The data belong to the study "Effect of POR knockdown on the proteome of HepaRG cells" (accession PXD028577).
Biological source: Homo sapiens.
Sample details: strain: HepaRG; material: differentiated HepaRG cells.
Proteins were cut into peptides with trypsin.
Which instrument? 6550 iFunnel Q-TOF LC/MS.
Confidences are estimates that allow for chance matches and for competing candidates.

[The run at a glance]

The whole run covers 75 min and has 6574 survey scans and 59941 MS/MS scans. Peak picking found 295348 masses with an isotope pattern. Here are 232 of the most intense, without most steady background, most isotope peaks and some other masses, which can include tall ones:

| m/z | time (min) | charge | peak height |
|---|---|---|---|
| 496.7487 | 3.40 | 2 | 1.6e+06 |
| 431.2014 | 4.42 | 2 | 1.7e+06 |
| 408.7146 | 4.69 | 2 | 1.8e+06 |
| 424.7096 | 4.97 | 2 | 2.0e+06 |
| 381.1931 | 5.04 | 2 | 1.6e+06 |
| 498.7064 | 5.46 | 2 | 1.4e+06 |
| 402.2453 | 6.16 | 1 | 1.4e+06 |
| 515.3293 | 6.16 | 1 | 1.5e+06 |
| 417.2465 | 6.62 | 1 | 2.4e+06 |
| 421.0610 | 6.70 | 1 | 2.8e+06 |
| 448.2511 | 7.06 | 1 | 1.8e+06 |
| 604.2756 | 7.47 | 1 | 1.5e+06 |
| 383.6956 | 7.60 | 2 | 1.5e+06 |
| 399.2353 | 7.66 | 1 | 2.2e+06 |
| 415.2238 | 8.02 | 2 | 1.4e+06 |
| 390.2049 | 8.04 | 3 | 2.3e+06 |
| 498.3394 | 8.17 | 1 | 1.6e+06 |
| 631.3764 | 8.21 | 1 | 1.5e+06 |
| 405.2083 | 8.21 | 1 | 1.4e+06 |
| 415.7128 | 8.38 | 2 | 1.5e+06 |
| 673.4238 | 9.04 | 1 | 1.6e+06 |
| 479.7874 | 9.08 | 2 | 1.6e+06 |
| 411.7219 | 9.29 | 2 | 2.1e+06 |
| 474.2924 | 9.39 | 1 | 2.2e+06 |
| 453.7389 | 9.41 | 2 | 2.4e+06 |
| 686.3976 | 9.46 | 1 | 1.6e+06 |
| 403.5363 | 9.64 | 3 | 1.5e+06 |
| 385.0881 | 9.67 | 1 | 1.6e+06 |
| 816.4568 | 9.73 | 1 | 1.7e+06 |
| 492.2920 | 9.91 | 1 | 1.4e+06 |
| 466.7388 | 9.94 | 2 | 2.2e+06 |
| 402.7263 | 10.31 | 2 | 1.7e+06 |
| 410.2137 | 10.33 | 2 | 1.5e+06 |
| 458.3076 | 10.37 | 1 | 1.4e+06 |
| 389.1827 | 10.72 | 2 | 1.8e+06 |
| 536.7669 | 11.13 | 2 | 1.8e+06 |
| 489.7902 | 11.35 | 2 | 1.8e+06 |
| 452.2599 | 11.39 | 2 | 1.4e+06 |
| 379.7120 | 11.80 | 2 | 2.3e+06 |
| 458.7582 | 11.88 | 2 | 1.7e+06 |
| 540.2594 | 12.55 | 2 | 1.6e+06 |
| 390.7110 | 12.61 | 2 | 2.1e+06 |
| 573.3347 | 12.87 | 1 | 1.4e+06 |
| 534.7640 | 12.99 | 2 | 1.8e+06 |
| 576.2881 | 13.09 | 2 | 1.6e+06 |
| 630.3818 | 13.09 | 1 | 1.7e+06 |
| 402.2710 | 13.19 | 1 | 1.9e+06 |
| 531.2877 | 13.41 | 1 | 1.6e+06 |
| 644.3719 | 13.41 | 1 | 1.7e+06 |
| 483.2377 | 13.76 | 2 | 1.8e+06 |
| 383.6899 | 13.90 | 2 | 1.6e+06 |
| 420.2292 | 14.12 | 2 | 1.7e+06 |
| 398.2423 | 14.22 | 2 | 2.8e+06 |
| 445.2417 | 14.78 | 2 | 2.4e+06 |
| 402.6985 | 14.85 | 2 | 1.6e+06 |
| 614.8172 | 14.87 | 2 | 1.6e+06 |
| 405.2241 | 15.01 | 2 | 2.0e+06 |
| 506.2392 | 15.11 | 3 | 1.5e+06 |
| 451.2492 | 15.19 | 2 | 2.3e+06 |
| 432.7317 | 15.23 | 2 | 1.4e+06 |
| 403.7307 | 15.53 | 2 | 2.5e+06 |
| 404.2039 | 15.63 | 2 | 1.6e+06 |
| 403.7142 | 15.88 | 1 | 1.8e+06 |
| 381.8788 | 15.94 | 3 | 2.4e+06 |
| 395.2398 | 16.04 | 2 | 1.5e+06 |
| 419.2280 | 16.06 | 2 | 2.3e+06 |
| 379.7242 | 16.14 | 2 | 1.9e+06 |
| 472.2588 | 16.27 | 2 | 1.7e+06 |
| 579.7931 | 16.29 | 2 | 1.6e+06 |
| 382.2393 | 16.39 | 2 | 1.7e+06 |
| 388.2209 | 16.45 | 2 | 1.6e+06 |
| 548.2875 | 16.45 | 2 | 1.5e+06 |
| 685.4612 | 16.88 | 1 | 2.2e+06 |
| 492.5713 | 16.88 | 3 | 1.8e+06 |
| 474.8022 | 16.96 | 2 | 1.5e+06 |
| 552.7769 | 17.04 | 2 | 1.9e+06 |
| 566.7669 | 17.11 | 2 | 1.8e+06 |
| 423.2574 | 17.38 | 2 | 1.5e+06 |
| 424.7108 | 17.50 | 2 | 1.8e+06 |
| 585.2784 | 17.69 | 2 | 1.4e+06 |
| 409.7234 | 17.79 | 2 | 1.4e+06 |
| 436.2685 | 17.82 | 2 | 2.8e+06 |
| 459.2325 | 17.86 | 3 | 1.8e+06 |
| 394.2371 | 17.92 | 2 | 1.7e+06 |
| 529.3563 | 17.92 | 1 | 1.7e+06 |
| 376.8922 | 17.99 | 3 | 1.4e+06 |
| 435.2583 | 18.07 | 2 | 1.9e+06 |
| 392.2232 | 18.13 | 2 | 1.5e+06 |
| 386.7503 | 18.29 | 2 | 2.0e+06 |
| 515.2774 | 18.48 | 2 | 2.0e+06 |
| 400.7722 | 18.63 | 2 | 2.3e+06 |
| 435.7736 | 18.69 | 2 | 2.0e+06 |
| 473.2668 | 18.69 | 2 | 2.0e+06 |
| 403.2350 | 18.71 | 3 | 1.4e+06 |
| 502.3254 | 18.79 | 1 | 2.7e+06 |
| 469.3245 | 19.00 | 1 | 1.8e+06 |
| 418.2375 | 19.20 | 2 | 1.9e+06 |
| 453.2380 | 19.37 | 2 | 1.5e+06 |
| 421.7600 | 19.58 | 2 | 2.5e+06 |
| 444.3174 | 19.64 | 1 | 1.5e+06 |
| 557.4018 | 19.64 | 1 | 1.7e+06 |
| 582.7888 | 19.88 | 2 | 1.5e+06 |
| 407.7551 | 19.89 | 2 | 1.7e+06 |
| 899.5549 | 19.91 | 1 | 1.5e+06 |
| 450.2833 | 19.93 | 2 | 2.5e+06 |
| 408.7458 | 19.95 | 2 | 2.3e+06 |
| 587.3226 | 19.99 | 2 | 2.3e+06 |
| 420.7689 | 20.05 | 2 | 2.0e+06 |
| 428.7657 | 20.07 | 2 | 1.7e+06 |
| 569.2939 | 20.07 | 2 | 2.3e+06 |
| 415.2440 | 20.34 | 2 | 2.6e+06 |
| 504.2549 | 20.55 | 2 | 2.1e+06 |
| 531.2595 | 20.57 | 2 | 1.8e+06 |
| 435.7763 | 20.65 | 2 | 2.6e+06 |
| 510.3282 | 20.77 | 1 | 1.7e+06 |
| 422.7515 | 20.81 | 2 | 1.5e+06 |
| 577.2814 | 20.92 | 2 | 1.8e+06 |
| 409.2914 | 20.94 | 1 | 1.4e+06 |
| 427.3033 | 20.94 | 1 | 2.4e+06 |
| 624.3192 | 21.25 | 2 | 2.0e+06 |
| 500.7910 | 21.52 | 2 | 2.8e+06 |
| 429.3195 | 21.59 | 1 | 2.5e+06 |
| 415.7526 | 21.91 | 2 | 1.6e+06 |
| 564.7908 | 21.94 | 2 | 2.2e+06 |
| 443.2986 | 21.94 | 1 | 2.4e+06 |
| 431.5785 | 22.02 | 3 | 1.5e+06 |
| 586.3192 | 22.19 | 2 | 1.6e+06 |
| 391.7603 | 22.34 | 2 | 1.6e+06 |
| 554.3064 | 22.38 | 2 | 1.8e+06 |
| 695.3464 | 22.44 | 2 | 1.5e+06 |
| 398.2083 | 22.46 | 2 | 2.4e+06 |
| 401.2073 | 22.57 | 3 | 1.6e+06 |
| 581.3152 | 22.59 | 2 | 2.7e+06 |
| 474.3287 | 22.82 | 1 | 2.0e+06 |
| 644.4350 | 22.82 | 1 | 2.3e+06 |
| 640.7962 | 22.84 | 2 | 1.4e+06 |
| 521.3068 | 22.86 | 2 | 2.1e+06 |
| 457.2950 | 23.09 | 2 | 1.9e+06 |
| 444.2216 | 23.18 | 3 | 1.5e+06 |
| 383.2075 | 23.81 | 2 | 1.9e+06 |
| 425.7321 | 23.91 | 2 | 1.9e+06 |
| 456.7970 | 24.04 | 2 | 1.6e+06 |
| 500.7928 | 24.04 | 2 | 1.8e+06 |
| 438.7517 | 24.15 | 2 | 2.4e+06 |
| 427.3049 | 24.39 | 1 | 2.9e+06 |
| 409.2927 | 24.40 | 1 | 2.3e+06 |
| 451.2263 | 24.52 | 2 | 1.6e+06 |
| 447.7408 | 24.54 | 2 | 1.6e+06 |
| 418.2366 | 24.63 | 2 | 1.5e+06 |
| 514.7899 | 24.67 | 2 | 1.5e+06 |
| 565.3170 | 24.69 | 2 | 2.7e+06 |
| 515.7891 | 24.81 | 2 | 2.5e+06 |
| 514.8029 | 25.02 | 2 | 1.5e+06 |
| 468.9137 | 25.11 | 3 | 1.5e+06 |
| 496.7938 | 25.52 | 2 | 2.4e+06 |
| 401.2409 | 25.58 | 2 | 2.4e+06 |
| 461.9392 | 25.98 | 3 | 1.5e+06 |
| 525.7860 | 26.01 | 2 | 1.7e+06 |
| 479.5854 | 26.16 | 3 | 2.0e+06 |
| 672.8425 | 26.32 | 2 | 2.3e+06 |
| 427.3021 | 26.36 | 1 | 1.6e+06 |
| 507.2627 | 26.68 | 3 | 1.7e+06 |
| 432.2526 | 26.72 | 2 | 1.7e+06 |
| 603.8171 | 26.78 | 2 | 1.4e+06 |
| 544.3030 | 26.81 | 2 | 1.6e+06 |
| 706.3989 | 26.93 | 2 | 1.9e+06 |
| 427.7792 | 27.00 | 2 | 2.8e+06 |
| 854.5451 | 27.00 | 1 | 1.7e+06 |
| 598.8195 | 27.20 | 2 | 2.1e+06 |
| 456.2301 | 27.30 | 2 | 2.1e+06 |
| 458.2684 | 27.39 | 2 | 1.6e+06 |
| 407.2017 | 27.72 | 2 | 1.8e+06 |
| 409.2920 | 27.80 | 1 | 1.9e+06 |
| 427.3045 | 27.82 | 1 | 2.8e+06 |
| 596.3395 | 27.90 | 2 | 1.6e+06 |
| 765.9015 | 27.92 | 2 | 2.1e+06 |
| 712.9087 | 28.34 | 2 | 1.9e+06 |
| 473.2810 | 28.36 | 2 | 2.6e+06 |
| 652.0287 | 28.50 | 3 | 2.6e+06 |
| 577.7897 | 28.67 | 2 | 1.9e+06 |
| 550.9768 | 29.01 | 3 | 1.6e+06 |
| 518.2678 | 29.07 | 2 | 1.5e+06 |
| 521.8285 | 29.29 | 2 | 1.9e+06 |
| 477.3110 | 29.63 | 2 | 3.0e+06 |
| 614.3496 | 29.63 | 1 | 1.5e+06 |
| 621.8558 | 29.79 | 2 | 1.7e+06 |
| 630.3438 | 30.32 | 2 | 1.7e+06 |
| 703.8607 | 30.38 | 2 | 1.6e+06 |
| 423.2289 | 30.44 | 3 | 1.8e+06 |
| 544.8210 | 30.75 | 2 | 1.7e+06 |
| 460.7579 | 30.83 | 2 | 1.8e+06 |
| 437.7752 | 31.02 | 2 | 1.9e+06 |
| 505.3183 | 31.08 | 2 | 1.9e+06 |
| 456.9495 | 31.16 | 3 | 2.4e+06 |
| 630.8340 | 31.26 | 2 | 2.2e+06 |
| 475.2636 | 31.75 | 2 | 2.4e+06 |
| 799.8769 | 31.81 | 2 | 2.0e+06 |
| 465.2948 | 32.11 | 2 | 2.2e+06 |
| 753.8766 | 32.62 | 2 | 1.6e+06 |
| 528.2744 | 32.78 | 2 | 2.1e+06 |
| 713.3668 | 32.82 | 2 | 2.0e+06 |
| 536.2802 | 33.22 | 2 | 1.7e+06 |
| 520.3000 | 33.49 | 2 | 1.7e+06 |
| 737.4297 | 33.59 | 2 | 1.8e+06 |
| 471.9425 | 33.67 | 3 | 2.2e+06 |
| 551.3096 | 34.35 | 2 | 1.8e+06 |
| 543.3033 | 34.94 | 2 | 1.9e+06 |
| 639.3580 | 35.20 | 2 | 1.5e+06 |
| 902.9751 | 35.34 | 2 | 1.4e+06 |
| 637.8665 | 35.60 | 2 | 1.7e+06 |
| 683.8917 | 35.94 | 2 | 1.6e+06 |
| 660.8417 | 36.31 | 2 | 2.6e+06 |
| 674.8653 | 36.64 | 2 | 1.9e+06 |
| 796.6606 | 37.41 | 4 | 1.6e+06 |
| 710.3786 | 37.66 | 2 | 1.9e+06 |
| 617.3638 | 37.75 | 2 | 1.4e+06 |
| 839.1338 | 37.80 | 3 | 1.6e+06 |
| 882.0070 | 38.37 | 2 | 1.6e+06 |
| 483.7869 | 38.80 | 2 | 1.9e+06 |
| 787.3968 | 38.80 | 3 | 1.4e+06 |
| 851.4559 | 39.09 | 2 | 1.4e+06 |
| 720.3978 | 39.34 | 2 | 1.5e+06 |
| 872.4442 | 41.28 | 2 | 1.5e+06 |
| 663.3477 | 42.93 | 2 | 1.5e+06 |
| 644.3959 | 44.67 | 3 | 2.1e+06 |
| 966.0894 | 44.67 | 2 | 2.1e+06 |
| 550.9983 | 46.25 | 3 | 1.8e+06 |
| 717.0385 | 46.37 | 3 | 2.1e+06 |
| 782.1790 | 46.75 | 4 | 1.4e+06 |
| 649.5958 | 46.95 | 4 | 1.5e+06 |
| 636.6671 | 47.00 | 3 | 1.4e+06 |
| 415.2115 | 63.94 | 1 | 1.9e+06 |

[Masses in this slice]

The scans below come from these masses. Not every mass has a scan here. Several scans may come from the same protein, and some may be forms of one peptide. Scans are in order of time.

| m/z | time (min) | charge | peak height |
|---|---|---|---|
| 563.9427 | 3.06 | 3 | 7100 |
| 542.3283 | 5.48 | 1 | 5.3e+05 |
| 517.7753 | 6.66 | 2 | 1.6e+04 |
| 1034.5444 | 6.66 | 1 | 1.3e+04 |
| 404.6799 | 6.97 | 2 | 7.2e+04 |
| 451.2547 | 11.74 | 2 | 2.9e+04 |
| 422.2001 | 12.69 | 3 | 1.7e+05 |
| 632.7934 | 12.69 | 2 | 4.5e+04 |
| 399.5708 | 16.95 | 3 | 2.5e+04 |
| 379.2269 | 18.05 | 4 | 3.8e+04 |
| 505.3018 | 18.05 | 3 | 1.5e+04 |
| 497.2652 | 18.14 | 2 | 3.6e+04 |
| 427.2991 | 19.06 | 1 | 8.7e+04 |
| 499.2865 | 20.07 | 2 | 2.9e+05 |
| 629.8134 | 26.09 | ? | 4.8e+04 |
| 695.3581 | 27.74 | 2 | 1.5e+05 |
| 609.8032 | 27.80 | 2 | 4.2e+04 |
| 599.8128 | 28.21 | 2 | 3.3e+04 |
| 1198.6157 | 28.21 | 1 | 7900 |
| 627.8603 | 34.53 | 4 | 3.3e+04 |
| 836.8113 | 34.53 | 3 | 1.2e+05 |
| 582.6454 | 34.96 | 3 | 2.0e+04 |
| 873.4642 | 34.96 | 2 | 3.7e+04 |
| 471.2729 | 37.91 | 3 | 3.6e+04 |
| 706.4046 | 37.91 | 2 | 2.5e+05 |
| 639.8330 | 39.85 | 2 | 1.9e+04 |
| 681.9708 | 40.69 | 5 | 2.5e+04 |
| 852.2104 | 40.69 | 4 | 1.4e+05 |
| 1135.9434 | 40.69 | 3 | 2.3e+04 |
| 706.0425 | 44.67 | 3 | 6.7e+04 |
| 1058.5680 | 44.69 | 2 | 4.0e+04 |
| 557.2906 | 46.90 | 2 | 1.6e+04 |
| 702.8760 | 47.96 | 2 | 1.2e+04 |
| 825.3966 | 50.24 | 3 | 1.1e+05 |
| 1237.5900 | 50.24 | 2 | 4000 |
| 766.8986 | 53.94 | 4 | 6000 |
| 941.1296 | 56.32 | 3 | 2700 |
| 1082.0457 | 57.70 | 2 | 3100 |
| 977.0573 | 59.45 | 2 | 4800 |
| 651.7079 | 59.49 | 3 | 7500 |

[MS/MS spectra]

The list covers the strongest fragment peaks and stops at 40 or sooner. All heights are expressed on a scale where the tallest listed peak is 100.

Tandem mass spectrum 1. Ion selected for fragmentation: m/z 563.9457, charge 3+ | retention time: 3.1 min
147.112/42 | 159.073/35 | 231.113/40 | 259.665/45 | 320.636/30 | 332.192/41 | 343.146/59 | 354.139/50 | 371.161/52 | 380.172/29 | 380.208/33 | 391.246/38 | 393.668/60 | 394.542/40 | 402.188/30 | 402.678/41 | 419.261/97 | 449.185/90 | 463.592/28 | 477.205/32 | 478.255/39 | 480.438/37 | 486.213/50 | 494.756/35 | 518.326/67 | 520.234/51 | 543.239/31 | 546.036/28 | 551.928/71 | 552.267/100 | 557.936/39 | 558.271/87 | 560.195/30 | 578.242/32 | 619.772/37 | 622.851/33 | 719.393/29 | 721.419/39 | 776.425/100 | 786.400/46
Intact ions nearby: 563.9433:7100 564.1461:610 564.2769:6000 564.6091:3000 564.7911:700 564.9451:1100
Ions assigned: 147.112 is y1 | 419.261 is y3 | 518.326 is y4 | 259.665 is y4^2+ | 719.393 is y7 | 776.425 is y8 | 159.073 is b2 | 343.146 is b7^2+ | 393.668 is b8^2+ | 486.213 is b10^2+ | 543.239 is b12^2+ | 380.208 is y8-NH3^2+ | 494.756 is y10-NH3^2+ | 449.185 is b9-NH3^2+ | 477.205 is b10-H2O^2+ | 578.242 is b13-NH3^2+ | 557.936 is precursor-H2O^3+ | 558.271 is precursor-NH3^3+
Putative peptide: ASSHSSQTQGGGSVTK(carb)K
Posterior probability: 65%
Alternatives: ASSHSSQTQGGGSVTKK(carb), probability 20%
Positional isomers that this scan does not fully resolve.
Protein: Prelamin-A/C (LMNA, P02545)

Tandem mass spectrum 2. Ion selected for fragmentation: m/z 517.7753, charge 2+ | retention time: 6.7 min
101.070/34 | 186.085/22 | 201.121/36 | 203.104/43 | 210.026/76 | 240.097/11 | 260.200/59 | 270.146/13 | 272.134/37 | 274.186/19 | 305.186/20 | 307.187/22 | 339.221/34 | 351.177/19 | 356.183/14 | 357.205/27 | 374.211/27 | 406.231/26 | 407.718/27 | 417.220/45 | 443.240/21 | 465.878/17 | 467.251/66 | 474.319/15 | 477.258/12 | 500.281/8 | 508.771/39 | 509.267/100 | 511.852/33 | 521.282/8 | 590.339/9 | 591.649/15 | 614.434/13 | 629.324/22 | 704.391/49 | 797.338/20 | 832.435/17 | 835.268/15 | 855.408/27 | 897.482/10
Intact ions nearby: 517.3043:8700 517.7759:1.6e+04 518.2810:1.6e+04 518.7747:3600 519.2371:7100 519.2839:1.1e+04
Ions assigned: 305.186 is y3 | 406.231 is y4 | 477.258 is y5 | 590.339 is y6 | 704.391 is y7 | 467.251 is y9^2+ | 203.104 is b2 | 629.324 is b6 | 407.718 is y8-H2O^2+ | 508.771 is precursor-H2O^2+ | 509.267 is precursor-NH3^2+ | 101.070 is immonium Q
Putative peptide: TTQNIATGTK
Posterior probability: 99%
Alternatives: none in contention
Protein: Perilipin-4 (PLIN4, Q96Q06)

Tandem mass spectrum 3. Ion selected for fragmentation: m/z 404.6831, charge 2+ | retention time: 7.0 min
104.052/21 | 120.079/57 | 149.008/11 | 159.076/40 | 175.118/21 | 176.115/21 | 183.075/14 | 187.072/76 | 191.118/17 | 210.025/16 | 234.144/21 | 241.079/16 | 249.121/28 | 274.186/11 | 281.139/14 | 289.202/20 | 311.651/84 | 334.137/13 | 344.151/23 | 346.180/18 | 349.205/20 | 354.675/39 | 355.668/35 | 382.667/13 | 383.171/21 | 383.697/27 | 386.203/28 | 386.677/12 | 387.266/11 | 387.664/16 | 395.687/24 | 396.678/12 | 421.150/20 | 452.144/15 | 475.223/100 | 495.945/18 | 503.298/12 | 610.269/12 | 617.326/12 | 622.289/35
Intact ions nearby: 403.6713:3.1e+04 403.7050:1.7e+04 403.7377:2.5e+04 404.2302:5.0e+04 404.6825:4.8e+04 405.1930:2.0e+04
Ions assigned: 175.118 is y1 | 346.180 is y3 | 475.223 is y4 | 622.289 is y5 | 311.651 is y5^2+ | 187.072 is b2 | 334.137 is b3 | 159.076 is a2 | 120.079 is immonium F
Putative peptide: DAFENGR
Posterior probability: 75%
Alternatives: something unlisted, probability 25%
Protein: Cytosolic 10-formyltetrahydrofolate dehydrogenase (ALDH1L1, O75891), if the peptide is right

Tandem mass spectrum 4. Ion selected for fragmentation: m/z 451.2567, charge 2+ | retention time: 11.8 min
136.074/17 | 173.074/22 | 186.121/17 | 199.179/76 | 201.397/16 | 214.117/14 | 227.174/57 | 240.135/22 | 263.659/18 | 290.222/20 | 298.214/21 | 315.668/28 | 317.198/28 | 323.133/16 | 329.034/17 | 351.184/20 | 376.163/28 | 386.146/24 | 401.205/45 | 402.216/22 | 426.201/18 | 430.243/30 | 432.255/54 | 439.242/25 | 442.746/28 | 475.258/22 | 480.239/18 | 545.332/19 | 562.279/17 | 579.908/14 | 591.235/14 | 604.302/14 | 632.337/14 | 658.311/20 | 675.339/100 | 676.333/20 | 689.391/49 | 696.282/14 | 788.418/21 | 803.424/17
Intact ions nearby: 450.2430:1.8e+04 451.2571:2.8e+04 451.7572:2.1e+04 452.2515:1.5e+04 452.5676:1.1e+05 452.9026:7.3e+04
Ions assigned: 475.258 is y3 | 604.302 is y4 | 675.339 is y5 | 788.418 is y6 | 227.174 is b2 | 298.214 is b3 | 658.311 is y5-NH3 | 199.179 is a2 | 442.746 is precursor-NH3^2+
Putative peptide: LLAEK(carb)ER
Posterior probability: 90%
Alternatives: none in contention
Protein: Prelamin-A/C (LMNA, P02545)

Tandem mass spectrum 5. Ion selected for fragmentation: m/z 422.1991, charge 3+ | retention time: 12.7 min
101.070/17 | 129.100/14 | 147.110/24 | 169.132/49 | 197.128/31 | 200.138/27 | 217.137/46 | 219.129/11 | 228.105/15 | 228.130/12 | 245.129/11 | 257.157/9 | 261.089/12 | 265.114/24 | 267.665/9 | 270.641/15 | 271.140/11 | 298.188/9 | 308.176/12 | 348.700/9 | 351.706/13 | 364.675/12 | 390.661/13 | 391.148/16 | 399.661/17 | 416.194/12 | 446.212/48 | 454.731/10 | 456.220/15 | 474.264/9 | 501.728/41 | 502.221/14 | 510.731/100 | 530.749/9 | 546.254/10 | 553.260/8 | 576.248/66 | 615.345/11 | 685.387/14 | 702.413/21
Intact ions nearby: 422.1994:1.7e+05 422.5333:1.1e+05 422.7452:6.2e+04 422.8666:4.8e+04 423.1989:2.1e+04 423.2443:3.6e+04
Ions assigned: 147.110 is y1 | 364.675 is y6^2+ | 446.212 is y7^2+ | 510.731 is y8^2+ | 576.248 is y9^2+ | 245.129 is b2 | 129.100 is y1-H2O | 501.728 is y8-H2O^2+ | 502.221 is y8-NH3^2+ | 217.137 is a2 | 416.194 is precursor-H2O^3+ | 261.089 is int(ME) | 101.070 is immonium Q
Putative peptide: LMEYC(cam)QHGVK
Posterior probability: 90%
Alternatives: none in contention
Protein: Cytosolic 10-formyltetrahydrofolate dehydrogenase (ALDH1L1, O75891)

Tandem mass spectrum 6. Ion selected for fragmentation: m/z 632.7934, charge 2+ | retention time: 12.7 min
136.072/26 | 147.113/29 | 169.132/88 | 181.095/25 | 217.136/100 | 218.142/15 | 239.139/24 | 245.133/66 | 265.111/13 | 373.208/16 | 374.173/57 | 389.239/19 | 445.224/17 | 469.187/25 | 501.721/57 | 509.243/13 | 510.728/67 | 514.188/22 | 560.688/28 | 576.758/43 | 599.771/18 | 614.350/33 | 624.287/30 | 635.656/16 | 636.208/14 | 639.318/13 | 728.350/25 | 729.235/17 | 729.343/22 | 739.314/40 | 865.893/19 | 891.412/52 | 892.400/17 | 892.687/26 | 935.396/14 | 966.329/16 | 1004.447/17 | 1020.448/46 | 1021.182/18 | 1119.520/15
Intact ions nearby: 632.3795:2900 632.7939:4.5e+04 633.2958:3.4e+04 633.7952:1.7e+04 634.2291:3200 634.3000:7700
The same neutral mass as scan 5, at another charge and at about the same time. Shared peaks include scan 5's b2, y1 and y8^2+.
Ions assigned: 147.113 is y1 | 728.350 is y6 | 891.412 is y7 | 1020.448 is y8 | 510.728 is y8^2+ | 245.133 is b2 | 374.173 is b3 | 501.721 is y8-H2O^2+ | 217.136 is a2 | 624.287 is precursor-NH3^2+ | 218.142 is a2 M+1
Putative peptide: LMEYC(cam)QHGVK
Posterior probability: 90%
Alternatives: none in contention
Protein: Cytosolic 10-formyltetrahydrofolate dehydrogenase (ALDH1L1, O75891)

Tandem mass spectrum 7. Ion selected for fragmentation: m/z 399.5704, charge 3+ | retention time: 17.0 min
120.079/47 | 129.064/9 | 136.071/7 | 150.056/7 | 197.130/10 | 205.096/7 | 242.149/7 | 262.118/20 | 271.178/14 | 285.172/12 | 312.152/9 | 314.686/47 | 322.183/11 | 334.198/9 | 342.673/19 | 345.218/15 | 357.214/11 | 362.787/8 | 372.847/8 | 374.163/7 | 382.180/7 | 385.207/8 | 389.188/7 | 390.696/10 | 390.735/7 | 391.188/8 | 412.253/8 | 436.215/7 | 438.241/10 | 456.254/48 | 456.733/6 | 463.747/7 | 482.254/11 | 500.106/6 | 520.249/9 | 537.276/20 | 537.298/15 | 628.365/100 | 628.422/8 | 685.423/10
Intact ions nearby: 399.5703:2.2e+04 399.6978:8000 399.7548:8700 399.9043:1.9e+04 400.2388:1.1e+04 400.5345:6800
Ions assigned: 628.365 is y6 | 314.686 is y6^2+ | 456.254 is b5 | 285.172 is b6^2+ | 120.079 is b3-H2O^2+ | 438.241 is b5-H2O | 385.207 is int(DVVA)
Putative peptide: AKGQALPDVVAK
Posterior probability: 60%
Alternatives: something unlisted, probability 40%
Protein: Cytosolic 10-formyltetrahydrofolate dehydrogenase (ALDH1L1, O75891), if the peptide is right

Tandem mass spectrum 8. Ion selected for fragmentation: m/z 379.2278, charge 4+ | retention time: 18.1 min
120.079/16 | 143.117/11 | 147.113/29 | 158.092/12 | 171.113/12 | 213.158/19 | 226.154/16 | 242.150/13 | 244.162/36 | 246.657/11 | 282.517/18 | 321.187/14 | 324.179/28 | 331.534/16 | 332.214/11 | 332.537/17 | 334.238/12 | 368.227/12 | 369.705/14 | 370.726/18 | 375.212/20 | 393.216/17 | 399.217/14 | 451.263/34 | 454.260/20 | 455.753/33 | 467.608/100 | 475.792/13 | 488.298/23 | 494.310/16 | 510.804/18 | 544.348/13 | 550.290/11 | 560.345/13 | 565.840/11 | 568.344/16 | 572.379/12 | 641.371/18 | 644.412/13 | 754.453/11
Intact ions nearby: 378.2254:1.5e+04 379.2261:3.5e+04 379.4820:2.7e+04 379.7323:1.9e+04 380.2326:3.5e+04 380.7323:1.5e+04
Ions assigned: 147.113 is y1 | 244.162 is y2 | 494.310 is y4 | 641.371 is y5 | 321.187 is y5^2+ | 754.453 is y6 | 475.792 is y8^2+ | 568.344 is y10^2+ | 467.608 is y13^3+ | 171.113 is b2 | 242.150 is b3 | 510.804 is b10^2+ | 226.154 is y2-H2O | 143.117 is a2 | 213.158 is int(VI) | 120.079 is immonium F
Putative peptide: IGAHGKPVIFLHPK
Posterior probability: 90%
Alternatives: none in contention
Protein: Methylmalonyl-CoA epimerase, mitochondrial (MCEE, Q96PE7)

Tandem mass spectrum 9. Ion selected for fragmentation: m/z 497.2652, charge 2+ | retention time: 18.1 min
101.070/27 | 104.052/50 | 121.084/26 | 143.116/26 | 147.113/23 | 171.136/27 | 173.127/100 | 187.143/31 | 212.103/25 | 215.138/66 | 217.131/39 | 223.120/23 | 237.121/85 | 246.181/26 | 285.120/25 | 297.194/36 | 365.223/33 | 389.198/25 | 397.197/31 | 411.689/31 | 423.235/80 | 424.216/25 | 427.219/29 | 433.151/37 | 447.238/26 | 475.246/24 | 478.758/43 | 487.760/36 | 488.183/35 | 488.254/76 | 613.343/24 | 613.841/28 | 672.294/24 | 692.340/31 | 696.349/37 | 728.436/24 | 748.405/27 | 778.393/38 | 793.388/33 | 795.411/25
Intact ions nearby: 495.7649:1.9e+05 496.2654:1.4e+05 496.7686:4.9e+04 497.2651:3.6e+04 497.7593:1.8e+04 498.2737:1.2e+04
Ions assigned: 696.349 is y5 | 795.411 is y6 | 778.393 is y6-NH3 | 488.254 is precursor-H2O^2+
Putative peptide: TPVVYC(cam)VR
Posterior probability: 90%
Alternatives: none in contention
Protein: Integrator complex subunit 15 (INTS15, Q96N11)

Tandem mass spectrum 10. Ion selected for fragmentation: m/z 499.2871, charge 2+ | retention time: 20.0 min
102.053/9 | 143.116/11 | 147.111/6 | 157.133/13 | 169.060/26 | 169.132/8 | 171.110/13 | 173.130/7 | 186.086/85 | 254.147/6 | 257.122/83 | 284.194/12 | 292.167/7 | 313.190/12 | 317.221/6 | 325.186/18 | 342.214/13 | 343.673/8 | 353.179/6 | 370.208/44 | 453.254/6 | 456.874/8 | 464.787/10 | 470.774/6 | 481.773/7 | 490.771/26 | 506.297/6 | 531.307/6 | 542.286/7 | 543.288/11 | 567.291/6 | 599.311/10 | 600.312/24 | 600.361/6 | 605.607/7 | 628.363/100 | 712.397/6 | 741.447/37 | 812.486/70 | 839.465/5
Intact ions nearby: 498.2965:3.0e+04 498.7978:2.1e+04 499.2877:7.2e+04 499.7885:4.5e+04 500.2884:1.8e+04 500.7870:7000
Ions assigned: 147.111 is y1 | 317.221 is y3 | 531.307 is y5 | 628.363 is y6 | 741.447 is y7 | 812.486 is y8 | 470.774 is y9^2+ | 186.086 is b2 | 257.122 is b3 | 370.208 is b4 | 169.060 is b2-NH3 | 353.179 is b4-NH3 | 342.214 is a4 | 490.771 is precursor-NH3^2+
Putative peptide: GQALPDVVAK
Posterior probability: 99%
Alternatives: none in contention
Protein: Cytosolic 10-formyltetrahydrofolate dehydrogenase (ALDH1L1, O75891)
Another precursor seems to contribute: AVILGPPGSGK, 2+, precursor 498.30. Ions: 284.194 is b3 | 542.286 is y6 | 599.311 is y7 | 712.397 is y8

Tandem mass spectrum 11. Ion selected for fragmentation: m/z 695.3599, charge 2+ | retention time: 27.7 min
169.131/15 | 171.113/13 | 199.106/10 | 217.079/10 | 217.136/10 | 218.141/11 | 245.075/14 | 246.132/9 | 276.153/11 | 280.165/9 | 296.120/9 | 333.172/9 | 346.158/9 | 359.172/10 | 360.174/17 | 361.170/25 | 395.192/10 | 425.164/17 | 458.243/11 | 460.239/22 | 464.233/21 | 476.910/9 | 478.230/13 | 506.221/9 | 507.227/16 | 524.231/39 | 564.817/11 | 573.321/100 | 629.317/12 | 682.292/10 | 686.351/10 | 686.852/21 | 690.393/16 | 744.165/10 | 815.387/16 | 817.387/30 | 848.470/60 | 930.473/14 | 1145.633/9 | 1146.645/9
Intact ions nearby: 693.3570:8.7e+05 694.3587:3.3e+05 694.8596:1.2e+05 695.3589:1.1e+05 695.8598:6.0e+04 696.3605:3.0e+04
Ions assigned: 276.153 is y2 | 464.233 is y4 | 690.393 is y6 | 848.470 is y8 | 1145.633 is y11 | 573.321 is y11^2+ | 245.075 is b2 | 346.158 is y3-NH3 | 425.164 is b4-H2O | 524.231 is b5-H2O | 217.079 is a2 | 686.351 is precursor-H2O^2+ | 171.113 is int(PT-CO) | 199.106 is int(PT) | 1146.645 is y11 M+1
Putative peptide: EDPTVSALLTSEK
Posterior probability: 90%
Alternatives: none in contention
Protein: Glutathione S-transferase omega-1 (GSTO1, P78417)

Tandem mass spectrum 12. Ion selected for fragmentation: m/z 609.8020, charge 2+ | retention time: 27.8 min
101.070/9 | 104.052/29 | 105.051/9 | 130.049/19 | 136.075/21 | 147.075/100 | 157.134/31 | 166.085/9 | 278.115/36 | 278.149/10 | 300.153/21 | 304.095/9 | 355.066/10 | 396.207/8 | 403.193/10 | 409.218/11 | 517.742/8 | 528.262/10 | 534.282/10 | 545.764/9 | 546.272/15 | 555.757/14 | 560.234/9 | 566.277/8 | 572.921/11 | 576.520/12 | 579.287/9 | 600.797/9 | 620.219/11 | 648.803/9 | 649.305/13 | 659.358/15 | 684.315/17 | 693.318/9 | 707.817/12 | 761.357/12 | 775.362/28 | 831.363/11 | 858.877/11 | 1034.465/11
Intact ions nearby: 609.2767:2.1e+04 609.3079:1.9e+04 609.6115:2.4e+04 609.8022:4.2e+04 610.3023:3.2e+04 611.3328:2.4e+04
Ions assigned: 409.218 is y3 | 546.272 is y4 | 659.358 is y5 | 1034.465 is y8 | 300.153 is b3 | 560.234 is b5 | 528.262 is y4-H2O | 157.134 is a2 | 600.797 is precursor-H2O^2+ | 104.052 is immonium M | 136.075 is immonium Y
Putative peptide: ALDMEIHAYR
Posterior probability: 99%
Alternatives: none in contention
Protein: Prelamin-A/C (LMNA, P02545)

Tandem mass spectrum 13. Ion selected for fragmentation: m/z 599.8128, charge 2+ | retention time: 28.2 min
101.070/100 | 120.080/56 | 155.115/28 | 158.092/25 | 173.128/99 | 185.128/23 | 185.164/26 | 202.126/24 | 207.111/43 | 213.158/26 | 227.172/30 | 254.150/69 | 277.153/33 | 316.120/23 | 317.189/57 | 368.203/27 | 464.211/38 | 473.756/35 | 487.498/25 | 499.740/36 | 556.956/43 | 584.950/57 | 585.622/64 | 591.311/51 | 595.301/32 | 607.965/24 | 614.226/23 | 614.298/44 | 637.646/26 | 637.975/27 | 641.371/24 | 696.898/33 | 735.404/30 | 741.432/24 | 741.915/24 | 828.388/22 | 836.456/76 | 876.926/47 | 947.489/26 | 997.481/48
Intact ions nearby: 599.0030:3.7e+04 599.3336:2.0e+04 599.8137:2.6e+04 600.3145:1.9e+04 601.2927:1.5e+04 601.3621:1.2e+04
Ions assigned: 317.189 is y3 | 735.404 is y7 | 836.456 is y8 | 464.211 is b4 | 158.092 is y1-NH3 | 947.489 is y9-NH3 | 473.756 is y9-H2O^2+ | 207.111 is a2 | 591.311 is precursor-NH3^2+ | 101.070 is immonium Q | 120.080 is immonium F
Putative peptide: SFQTGLFTAAR
Posterior probability: 90%
Alternatives: none in contention
Protein: Vitamin K-dependent protein S (PROS1, P07225)

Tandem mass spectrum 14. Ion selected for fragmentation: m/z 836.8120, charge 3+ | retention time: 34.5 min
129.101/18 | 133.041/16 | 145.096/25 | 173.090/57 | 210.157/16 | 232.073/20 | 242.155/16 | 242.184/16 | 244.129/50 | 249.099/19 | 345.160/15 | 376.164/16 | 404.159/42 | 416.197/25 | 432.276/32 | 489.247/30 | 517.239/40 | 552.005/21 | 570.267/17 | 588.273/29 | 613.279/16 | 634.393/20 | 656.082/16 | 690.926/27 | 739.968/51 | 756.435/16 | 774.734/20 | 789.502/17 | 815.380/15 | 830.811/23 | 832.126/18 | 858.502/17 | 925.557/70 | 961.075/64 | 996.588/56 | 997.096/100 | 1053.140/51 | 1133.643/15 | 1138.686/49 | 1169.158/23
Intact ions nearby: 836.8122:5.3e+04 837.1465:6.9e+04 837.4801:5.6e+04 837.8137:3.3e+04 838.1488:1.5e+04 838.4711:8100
Ions assigned: 432.276 is y4 | 1138.686 is y11 | 739.968 is y14^2+ | 789.502 is y15^2+ | 925.557 is y18^2+ | 961.075 is y19^2+ | 996.588 is y20^2+ | 1053.140 is y21^2+ | 173.090 is b2 | 244.129 is b3 | 404.159 is b4 | 517.239 is b5 | 588.273 is b6 | 129.101 is y1-H2O | 242.184 is y2-H2O | 570.267 is b6-H2O | 145.096 is a2 | 376.164 is a4 | 489.247 is a5 | 830.811 is precursor-H2O^3+ | 232.073 is int(AC(cam)) | 345.160 is int(AC(cam)L) | 416.197 is int(AAC(cam)L) | 133.041 is immonium C(cam) | 997.096 is y20^2+ M+1
Putative peptide: TAAC(cam)LAAGNTVVIKPAQVTPLTALK
Posterior probability: 90%
Alternatives: none in contention
Protein: Cytosolic 10-formyltetrahydrofolate dehydrogenase (ALDH1L1, O75891)

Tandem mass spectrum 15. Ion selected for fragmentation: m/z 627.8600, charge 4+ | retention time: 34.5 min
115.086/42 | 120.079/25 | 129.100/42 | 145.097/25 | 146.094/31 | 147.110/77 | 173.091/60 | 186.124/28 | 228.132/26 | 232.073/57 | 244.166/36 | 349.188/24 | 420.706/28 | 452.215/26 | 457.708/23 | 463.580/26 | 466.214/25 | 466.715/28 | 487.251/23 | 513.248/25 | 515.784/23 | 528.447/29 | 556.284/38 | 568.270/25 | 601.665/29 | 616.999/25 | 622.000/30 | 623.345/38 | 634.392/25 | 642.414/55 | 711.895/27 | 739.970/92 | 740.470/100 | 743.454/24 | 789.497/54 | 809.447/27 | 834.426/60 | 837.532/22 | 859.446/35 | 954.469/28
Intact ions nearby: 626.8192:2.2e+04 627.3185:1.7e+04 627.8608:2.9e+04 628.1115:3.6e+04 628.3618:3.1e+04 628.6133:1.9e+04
Same neutral mass as scan 14, in a different charge state and at about the same time. Recurring here: that scan's b2, y14^2+ and y15^2+.
Ions assigned: 147.110 is y1 | 642.414 is y6 | 743.454 is y7 | 739.970 is y14^2+ | 789.497 is y15^2+ | 173.091 is b2 | 129.100 is y1-H2O | 145.097 is a2 | 623.345 is precursor-H2O^4+ | 740.470 is y14^2+ M+1
Putative peptide: TAAC(cam)LAAGNTVVIKPAQVTPLTALK
Posterior probability: 90%
Alternatives: none in contention
Protein: Cytosolic 10-formyltetrahydrofolate dehydrogenase (ALDH1L1, O75891)

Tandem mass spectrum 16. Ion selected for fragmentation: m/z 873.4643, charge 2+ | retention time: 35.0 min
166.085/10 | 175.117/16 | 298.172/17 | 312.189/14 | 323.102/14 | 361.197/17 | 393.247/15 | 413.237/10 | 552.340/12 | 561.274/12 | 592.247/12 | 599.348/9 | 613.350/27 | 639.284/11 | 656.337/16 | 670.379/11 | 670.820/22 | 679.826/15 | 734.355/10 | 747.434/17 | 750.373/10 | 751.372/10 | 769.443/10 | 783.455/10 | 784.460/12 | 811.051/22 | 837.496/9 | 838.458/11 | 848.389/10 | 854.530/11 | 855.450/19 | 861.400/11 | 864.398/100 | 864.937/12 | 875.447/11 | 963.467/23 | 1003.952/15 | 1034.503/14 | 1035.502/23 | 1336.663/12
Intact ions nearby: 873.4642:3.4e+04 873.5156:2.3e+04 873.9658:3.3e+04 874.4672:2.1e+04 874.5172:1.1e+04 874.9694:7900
Ions assigned: 175.117 is y1 | 361.197 is y2 | 639.284 is y4 | 864.398 is y7 | 963.467 is y8 | 1034.503 is y9 | 312.189 is b3 | 613.350 is b6 | 783.455 is b8 | 393.247 is b4-H2O | 864.937 is precursor-NH3^2+ | 298.172 is int(PTV)
Putative peptide: LPTVTTVAVPAGYDWR
Posterior probability: 99%
Alternatives: none in contention
Protein: Alanine--glyoxylate aminotransferase (AGXT, P21549)

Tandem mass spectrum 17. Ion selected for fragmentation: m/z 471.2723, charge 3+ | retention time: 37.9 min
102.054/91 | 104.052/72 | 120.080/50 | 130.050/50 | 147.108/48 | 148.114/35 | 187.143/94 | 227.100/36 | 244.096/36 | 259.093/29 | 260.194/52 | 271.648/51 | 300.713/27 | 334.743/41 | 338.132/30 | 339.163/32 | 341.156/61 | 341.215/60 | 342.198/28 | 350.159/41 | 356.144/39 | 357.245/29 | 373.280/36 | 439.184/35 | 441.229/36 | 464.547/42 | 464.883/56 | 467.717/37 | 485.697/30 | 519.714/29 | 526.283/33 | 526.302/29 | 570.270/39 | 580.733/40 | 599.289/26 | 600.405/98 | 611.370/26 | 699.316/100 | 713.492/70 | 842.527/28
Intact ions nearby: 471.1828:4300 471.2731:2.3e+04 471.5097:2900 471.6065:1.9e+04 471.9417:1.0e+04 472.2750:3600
Ions assigned: 260.194 is y2 | 373.280 is y3 | 187.143 is y3^2+ | 600.405 is y5 | 300.713 is y5^2+ | 713.492 is y6 | 357.245 is y6^2+ | 842.527 is y7 | 441.229 is b4 | 570.270 is b5 | 699.316 is b6 | 526.302 is y9-NH3^2+ | 338.132 is int(EPE-H2O) | 341.215 is int(LNL) | 356.144 is int(EPE) | 102.054 is immonium E
Putative peptide: TLEPEELNLILK
Posterior probability: 99%
Alternatives: none in contention
Protein: Sulfotransferase 2A1 (SULT2A1, Q06520)

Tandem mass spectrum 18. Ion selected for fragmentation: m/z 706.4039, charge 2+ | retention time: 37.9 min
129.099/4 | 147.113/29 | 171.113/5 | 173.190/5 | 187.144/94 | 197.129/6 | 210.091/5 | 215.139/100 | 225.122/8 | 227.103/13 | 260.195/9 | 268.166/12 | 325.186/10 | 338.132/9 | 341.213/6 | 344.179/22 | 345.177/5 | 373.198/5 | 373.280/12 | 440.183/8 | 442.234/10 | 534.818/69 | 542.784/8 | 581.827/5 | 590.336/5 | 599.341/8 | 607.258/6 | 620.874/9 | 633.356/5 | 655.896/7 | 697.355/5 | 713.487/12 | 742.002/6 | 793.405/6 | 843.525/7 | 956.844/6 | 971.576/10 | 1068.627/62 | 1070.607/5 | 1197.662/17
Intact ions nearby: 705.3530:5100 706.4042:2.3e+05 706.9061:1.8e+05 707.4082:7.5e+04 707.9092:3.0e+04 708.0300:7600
The same neutral mass as scan 17, in a different charge state and at about the same time. The peaks in common include that scan's y2, y3 and y6.
Ions assigned: 147.113 is y1 | 260.195 is y2 | 373.280 is y3 | 713.487 is y6 | 971.576 is y8 | 1068.627 is y9 | 534.818 is y9^2+ | 1197.662 is y10 | 599.341 is y10^2+ | 215.139 is b2 | 344.179 is b3 | 590.336 is y10-H2O^2+ | 197.129 is b2-H2O | 187.144 is a2 | 227.103 is int(EP)
Putative peptide: TLEPEELNLILK
Posterior probability: 99%
Alternatives: none in contention
Protein: Sulfotransferase 2A1 (SULT2A1, Q06520)

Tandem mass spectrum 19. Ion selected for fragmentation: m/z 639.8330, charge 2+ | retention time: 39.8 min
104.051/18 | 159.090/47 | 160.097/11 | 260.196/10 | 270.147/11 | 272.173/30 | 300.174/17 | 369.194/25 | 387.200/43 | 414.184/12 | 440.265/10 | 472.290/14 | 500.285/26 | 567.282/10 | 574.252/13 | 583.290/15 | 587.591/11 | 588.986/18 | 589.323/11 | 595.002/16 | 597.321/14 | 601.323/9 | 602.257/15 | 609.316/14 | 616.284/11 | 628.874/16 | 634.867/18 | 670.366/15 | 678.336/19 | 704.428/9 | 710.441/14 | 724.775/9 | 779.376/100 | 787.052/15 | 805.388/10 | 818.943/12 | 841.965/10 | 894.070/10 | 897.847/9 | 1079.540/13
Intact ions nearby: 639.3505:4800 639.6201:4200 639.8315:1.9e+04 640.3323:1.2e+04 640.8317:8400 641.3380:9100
Ions assigned: 779.376 is y6 | 583.290 is y9^2+ | 387.200 is b3 | 500.285 is b4 | 369.194 is b3-H2O | 472.290 is a4 | 104.051 is immonium M | 159.090 is immonium W
Putative peptide: ISWIPFMQEK
Posterior probability: 90%
Alternatives: none in contention
Protein: Protein O-GlcNAcase (OGA, O60502)

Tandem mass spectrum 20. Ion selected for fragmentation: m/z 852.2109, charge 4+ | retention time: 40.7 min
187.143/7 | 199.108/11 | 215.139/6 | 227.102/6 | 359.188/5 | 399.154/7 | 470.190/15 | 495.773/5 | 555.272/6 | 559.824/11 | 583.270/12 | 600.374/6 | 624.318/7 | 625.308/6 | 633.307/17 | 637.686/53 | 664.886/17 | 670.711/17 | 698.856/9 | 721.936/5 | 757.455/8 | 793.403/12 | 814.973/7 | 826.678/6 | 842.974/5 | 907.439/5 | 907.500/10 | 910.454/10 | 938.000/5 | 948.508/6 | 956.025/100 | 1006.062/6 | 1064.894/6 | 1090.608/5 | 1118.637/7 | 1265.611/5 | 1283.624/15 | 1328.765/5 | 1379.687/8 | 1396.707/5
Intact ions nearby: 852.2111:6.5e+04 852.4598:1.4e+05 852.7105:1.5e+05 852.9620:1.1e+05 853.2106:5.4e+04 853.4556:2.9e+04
Ions assigned: 600.374 is y6 | 1118.637 is y11 | 559.824 is y11^2+ | 1328.765 is y13 | 664.886 is y13^2+ | 842.974 is y17^2+ | 907.500 is y18^2+ | 956.025 is y19^2+ | 637.686 is y19^3+ | 670.711 is y20^3+ | 1090.608 is y22^2+ | 215.139 is b2 | 1283.624 is b12 | 1396.707 is b13 | 907.439 is b8-NH3 | 1265.611 is b12-H2O | 1379.687 is b13-NH3 | 187.143 is a2 | 199.108 is int(PE-CO) | 227.102 is int(PE) | 470.190 is int(PEGDA) | 583.270 is int(PEGDAL)
Putative peptide: LTFFNSTLNTSGLVPEGDALPIPGAHRPGVVTK
Posterior probability: 90%
Alternatives: none in contention
Protein: Cytosolic 10-formyltetrahydrofolate dehydrogenase (ALDH1L1, O75891)

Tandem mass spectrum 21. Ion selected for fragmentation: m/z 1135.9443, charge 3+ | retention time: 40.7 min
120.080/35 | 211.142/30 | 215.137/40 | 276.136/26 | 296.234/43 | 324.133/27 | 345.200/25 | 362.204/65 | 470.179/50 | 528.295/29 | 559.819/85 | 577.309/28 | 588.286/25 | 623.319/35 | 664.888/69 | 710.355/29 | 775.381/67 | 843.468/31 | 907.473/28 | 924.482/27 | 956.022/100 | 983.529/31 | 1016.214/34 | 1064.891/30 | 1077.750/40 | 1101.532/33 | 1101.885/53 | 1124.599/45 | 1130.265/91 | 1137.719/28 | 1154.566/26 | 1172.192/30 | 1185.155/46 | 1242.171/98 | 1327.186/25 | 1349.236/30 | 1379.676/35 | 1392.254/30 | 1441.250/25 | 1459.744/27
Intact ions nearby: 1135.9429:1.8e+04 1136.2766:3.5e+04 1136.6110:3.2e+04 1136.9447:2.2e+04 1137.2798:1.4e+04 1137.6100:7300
The same neutral mass as scan 20, at another charge and at about the same time. Recurring here: that scan's b2, y11^2+, y13^2+ and y19^2+.
Ions assigned: 559.819 is y11^2+ | 664.888 is y13^2+ | 956.022 is y19^2+ | 1392.254 is y28^2+ | 215.137 is b2 | 362.204 is b3 | 623.319 is b5 | 710.355 is b6 | 924.482 is b8 | 907.473 is b8-NH3 | 1379.676 is b13-NH3 | 1130.265 is precursor-NH3^3+ | 211.142 is int(LP) | 120.080 is immonium F
Putative peptide: LTFFNSTLNTSGLVPEGDALPIPGAHRPGVVTK
Posterior probability: 90%
Alternatives: none in contention
Protein: Cytosolic 10-formyltetrahydrofolate dehydrogenase (ALDH1L1, O75891)

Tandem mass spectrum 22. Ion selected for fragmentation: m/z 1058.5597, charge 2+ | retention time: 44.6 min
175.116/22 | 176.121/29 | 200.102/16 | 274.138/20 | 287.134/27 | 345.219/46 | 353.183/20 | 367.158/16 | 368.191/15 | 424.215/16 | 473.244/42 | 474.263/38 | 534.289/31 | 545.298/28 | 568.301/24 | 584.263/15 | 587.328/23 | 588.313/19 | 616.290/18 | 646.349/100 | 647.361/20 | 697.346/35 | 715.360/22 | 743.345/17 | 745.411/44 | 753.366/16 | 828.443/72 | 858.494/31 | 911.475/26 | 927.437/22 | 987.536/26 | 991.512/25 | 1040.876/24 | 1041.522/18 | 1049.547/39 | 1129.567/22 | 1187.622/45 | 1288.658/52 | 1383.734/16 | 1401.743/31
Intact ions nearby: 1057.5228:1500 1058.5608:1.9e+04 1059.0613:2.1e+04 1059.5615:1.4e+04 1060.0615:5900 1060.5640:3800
Ions assigned: 175.116 is y1 | 345.219 is y3 | 474.263 is y4 | 545.298 is y5 | 646.349 is y6 | 745.411 is y7 | 858.494 is y8 | 987.536 is y9 | 1187.622 is y11 | 1288.658 is y12 | 1401.743 is y13 | 200.102 is b3 | 287.134 is b4 | 473.244 is b6 | 715.360 is b8 | 828.443 is b9 | 1129.567 is b12 | 1383.734 is y13-H2O | 568.301 is b7-H2O | 697.346 is b8-H2O | 911.475 is b10-H2O | 1049.547 is precursor-H2O^2+ | 274.138 is int(SSV)
Putative peptide: GAASSVLELTEAELVTAEAVR
Posterior probability: 95%
Alternatives: none in contention
Protein: Cytosolic 10-formyltetrahydrofolate dehydrogenase (ALDH1L1, O75891)

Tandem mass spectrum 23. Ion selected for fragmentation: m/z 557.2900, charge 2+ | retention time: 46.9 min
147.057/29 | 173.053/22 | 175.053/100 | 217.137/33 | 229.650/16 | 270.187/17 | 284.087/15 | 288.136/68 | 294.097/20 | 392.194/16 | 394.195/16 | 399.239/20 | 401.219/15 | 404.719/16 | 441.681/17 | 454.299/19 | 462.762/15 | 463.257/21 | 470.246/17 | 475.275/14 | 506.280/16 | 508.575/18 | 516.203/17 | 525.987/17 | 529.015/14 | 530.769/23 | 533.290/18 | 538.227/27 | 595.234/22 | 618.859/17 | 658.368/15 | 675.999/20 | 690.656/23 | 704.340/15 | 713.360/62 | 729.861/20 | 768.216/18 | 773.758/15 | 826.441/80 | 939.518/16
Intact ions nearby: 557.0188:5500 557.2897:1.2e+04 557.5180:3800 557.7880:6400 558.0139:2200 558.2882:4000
Ions assigned: none
Putative peptide: no confident match

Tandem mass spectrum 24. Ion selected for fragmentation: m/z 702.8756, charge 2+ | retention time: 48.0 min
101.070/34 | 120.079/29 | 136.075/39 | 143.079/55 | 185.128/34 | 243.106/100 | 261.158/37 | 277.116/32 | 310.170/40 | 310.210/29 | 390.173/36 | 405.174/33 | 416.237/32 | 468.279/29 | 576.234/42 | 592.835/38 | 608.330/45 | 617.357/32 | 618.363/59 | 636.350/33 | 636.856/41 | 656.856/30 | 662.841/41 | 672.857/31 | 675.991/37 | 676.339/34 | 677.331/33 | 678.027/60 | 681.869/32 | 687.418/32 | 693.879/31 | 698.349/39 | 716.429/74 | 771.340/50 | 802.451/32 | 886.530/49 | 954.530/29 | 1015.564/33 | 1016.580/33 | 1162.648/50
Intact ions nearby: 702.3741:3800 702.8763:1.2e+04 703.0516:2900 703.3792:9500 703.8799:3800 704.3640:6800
Ions assigned: none
Putative peptide: unknown

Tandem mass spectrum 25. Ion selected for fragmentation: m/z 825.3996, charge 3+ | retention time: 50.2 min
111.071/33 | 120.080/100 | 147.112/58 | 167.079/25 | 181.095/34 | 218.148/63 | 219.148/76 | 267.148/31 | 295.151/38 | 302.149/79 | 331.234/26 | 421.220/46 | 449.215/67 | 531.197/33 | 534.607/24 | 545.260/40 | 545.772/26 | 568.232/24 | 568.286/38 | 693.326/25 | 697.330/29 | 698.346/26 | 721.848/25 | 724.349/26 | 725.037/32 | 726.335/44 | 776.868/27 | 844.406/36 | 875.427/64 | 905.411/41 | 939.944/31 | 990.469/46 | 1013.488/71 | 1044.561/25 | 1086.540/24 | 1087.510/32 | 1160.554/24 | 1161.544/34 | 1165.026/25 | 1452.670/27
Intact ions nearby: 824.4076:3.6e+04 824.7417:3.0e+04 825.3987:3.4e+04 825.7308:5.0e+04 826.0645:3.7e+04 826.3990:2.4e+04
Ions assigned: 147.112 is y1 | 218.148 is y2 | 331.234 is y3 | 990.469 is y8 | 1452.670 is y12 | 875.427 is y15^2+ | 939.944 is y16^2+ | 1013.488 is y17^2+ | 1160.554 is y19^2+ | 302.149 is b3 | 449.215 is b4 | 844.406 is y7-NH3 | 905.411 is b8-H2O | 421.220 is a4 | 531.197 is int(DHMF) | 120.080 is immonium F
Putative peptide: PGFFFEPTVFTDVEDHMFIAK
Posterior probability: 99%
Alternatives: none in contention
Protein: Cytosolic 10-formyltetrahydrofolate dehydrogenase (ALDH1L1, O75891)

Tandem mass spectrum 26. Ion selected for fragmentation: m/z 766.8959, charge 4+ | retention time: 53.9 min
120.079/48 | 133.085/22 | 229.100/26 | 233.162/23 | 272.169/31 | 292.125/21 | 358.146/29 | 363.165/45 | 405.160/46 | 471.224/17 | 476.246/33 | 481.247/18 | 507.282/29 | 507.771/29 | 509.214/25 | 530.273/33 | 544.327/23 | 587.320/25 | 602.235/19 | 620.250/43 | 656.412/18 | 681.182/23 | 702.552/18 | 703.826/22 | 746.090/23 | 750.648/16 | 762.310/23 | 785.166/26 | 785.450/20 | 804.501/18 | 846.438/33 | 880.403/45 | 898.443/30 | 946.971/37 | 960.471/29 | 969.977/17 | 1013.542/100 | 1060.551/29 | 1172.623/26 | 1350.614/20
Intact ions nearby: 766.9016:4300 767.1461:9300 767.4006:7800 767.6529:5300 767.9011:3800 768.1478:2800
Ions assigned: 272.169 is y2 | 656.412 is y6 | 785.450 is y7 | 1013.542 is y9 | 507.282 is y9^2+ | 898.443 is y15^2+ | 946.971 is y16^2+ | 292.125 is b2 | 363.165 is b3 | 476.246 is b4 | 846.438 is b8 | 960.471 is b9 | 1172.623 is b11 | 229.100 is int(PM) | 405.160 is int(PFC(cam)) | 471.224 is int(IPME) | 620.250 is int(PFC(cam)SQ) | 120.079 is immonium F
Putative peptide: YQALGAELNVLPFC(cam)SQFIPMEIISAPR
Posterior probability: 90%
Alternatives: none in contention
Protein: Cytosolic 10-formyltetrahydrofolate dehydrogenase (ALDH1L1, O75891)

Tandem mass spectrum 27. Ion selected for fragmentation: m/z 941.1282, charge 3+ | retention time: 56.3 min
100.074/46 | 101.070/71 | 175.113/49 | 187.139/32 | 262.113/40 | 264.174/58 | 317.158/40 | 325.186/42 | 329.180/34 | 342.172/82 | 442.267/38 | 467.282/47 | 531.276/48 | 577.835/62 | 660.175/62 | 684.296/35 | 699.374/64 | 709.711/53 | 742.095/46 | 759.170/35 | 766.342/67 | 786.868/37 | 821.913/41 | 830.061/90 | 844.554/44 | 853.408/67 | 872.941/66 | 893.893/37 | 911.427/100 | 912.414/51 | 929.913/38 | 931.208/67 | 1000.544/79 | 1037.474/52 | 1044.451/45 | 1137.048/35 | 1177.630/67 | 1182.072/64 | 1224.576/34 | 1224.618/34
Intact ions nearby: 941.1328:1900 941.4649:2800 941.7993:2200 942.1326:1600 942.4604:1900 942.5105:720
Ions assigned: 699.374 is y6 | 1000.544 is y9 | 1137.048 is y20^2+ | 101.070 is immonium Q
Putative peptide: VFQSSANYAENFIQSIISTVEPAQR, carrying a sodium ion in place of a proton (+21.982 Da) at an undetermined site
Posterior probability: 30%
Alternatives: something unlisted, probability 70%
Protein: Phosphoglucomutase-1 (PGM1, P36871), if the peptide is right

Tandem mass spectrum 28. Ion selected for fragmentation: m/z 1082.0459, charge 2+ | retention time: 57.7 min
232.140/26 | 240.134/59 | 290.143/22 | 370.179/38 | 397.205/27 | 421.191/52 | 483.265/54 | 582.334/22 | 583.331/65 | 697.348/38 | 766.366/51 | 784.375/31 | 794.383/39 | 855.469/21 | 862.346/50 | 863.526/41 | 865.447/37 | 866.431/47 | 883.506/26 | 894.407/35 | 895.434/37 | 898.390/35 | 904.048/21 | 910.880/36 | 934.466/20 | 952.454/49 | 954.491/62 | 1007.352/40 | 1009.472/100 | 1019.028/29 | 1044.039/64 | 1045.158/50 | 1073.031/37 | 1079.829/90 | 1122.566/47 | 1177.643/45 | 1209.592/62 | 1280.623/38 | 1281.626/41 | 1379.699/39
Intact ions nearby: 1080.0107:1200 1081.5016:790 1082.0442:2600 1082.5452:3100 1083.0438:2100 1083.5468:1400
Ions assigned: 290.143 is y2 | 421.191 is y3 | 794.383 is y6 | 895.434 is y7 | 952.454 is y8 | 1009.472 is y9 | 1122.566 is y10 | 1209.592 is y11 | 1280.623 is y12 | 1379.699 is y13 | 370.179 is b3 | 483.265 is b4 | 582.334 is b5 | 697.348 is b6 | 784.375 is b7 | 954.491 is b9 | 766.366 is b7-H2O | 865.447 is b8-H2O | 1073.031 is precursor-H2O^2+ | 1281.626 is y12 M+1
Putative peptide: C(pyrocam)LLLVDSVASLGGTPLYMDR
Posterior probability: 70%
Alternatives: something unlisted, probability 30%
Protein: Alanine--glyoxylate aminotransferase (AGXT, P21549), if the peptide is right

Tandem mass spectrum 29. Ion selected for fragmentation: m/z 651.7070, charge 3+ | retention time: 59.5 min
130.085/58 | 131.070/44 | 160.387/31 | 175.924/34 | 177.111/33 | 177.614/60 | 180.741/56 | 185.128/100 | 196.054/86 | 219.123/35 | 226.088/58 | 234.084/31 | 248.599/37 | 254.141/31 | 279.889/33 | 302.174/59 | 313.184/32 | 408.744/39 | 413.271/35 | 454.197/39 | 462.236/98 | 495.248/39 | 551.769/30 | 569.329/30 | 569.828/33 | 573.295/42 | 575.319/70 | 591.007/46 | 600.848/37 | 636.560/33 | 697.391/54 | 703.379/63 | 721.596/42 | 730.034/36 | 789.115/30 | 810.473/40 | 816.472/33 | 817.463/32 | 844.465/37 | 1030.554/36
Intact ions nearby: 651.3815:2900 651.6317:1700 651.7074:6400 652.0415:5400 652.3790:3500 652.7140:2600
Ions assigned: 462.236 is y4 | 575.319 is y5 | 703.379 is y6 | 816.472 is y7 | 1030.554 is y9 | 185.128 is b2 | 697.391 is b7 | 810.473 is b8 | 130.085 is y1-NH3 | 313.184 is int(AQI)
Putative peptide: ALEAAQIIIDVLQLPMSK
Posterior probability: 90%
Alternatives: none in contention
Protein: Pseudouridine-5'-phosphatase (PUDP, Q08623)

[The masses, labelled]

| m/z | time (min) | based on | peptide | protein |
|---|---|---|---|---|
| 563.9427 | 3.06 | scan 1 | ASSHSSQTQGGGSVTK(carb)K (site uncertain) | LMNA |
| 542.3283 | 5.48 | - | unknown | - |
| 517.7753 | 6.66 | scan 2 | TTQNIATGTK | PLIN4 |
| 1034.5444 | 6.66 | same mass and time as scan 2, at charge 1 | TTQNIATGTK | PLIN4 |
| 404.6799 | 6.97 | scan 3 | DAFENGR (uncertain) | ALDH1L1, if the peptide is right |
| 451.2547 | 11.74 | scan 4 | LLAEK(carb)ER | LMNA |
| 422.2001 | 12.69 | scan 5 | LMEYC(cam)QHGVK | ALDH1L1 |
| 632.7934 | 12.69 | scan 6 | LMEYC(cam)QHGVK | ALDH1L1 |
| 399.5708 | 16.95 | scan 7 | AKGQALPDVVAK (uncertain) | ALDH1L1, if the peptide is right |
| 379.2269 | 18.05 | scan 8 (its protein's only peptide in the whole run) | IGAHGKPVIFLHPK | MCEE (rests on one peptide) |
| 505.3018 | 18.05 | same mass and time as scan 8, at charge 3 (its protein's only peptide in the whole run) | IGAHGKPVIFLHPK | MCEE (rests on one peptide) |
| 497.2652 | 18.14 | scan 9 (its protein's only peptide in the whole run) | TPVVYC(cam)VR | INTS15 (rests on one peptide) |
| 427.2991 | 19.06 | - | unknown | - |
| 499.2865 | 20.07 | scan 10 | GQALPDVVAK | ALDH1L1 |
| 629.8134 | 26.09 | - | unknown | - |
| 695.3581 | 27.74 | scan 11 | EDPTVSALLTSEK | GSTO1 |
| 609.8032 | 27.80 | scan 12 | ALDMEIHAYR | LMNA |
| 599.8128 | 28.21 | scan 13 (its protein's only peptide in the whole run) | SFQTGLFTAAR | PROS1 (rests on one peptide) |
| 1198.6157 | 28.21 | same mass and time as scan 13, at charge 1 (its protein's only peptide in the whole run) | SFQTGLFTAAR | PROS1 (rests on one peptide) |
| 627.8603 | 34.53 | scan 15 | TAAC(cam)LAAGNTVVIKPAQVTPLTALK | ALDH1L1 |
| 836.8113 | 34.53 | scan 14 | TAAC(cam)LAAGNTVVIKPAQVTPLTALK | ALDH1L1 |
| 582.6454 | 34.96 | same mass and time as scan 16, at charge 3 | LPTVTTVAVPAGYDWR | AGXT |
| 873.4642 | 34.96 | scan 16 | LPTVTTVAVPAGYDWR | AGXT |
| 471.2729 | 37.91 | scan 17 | TLEPEELNLILK | SULT2A1 |
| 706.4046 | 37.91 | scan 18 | TLEPEELNLILK | SULT2A1 |
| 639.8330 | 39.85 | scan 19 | ISWIPFMQEK | OGA |
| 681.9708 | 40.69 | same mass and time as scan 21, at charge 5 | LTFFNSTLNTSGLVPEGDALPIPGAHRPGVVTK | ALDH1L1 |
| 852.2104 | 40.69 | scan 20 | LTFFNSTLNTSGLVPEGDALPIPGAHRPGVVTK | ALDH1L1 |
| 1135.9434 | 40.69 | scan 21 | LTFFNSTLNTSGLVPEGDALPIPGAHRPGVVTK | ALDH1L1 |
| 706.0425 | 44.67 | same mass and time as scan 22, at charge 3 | GAASSVLELTEAELVTAEAVR | ALDH1L1 |
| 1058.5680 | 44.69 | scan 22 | GAASSVLELTEAELVTAEAVR | ALDH1L1 |
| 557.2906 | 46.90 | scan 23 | unknown | - |
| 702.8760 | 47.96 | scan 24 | unknown | - |
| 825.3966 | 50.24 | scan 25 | PGFFFEPTVFTDVEDHMFIAK | ALDH1L1 |
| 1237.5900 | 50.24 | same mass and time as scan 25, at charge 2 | PGFFFEPTVFTDVEDHMFIAK | ALDH1L1 |
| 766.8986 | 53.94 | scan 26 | YQALGAELNVLPFC(cam)SQFIPMEIISAPR | ALDH1L1 |
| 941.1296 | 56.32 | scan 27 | VFQSSANYAENFIQSIISTVEPAQR with a sodium ion in place of a proton (+21.982 Da) (unlocalised) (only a guess) | PGM1, if the peptide is right |
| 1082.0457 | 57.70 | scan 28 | C(pyrocam)LLLVDSVASLGGTPLYMDR (uncertain) | AGXT, if the peptide is right |
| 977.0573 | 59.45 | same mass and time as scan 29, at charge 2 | ALEAAQIIIDVLQLPMSK | PUDP |
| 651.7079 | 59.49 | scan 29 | ALEAAQIIIDVLQLPMSK | PUDP |

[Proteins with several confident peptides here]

- Scans 1, 4 and 12: 3 peptides of Prelamin-A/C (LMNA, P02545). These scans cover residues 337-343, 368-377 and 402-418 of its 664 residues.
- Scans 5, 6, 10, 14, 15, 20, 21, 22, 25 and 26: 7 peptides of Cytosolic 10-formyltetrahydrofolate dehydrogenase (ALDH1L1, O75891). These scans cover residues 63-99, 242-274, 308-328, 584-608, 758-767 and 782-802 of its 902 residues. Scans 3 and 7 may belong here too.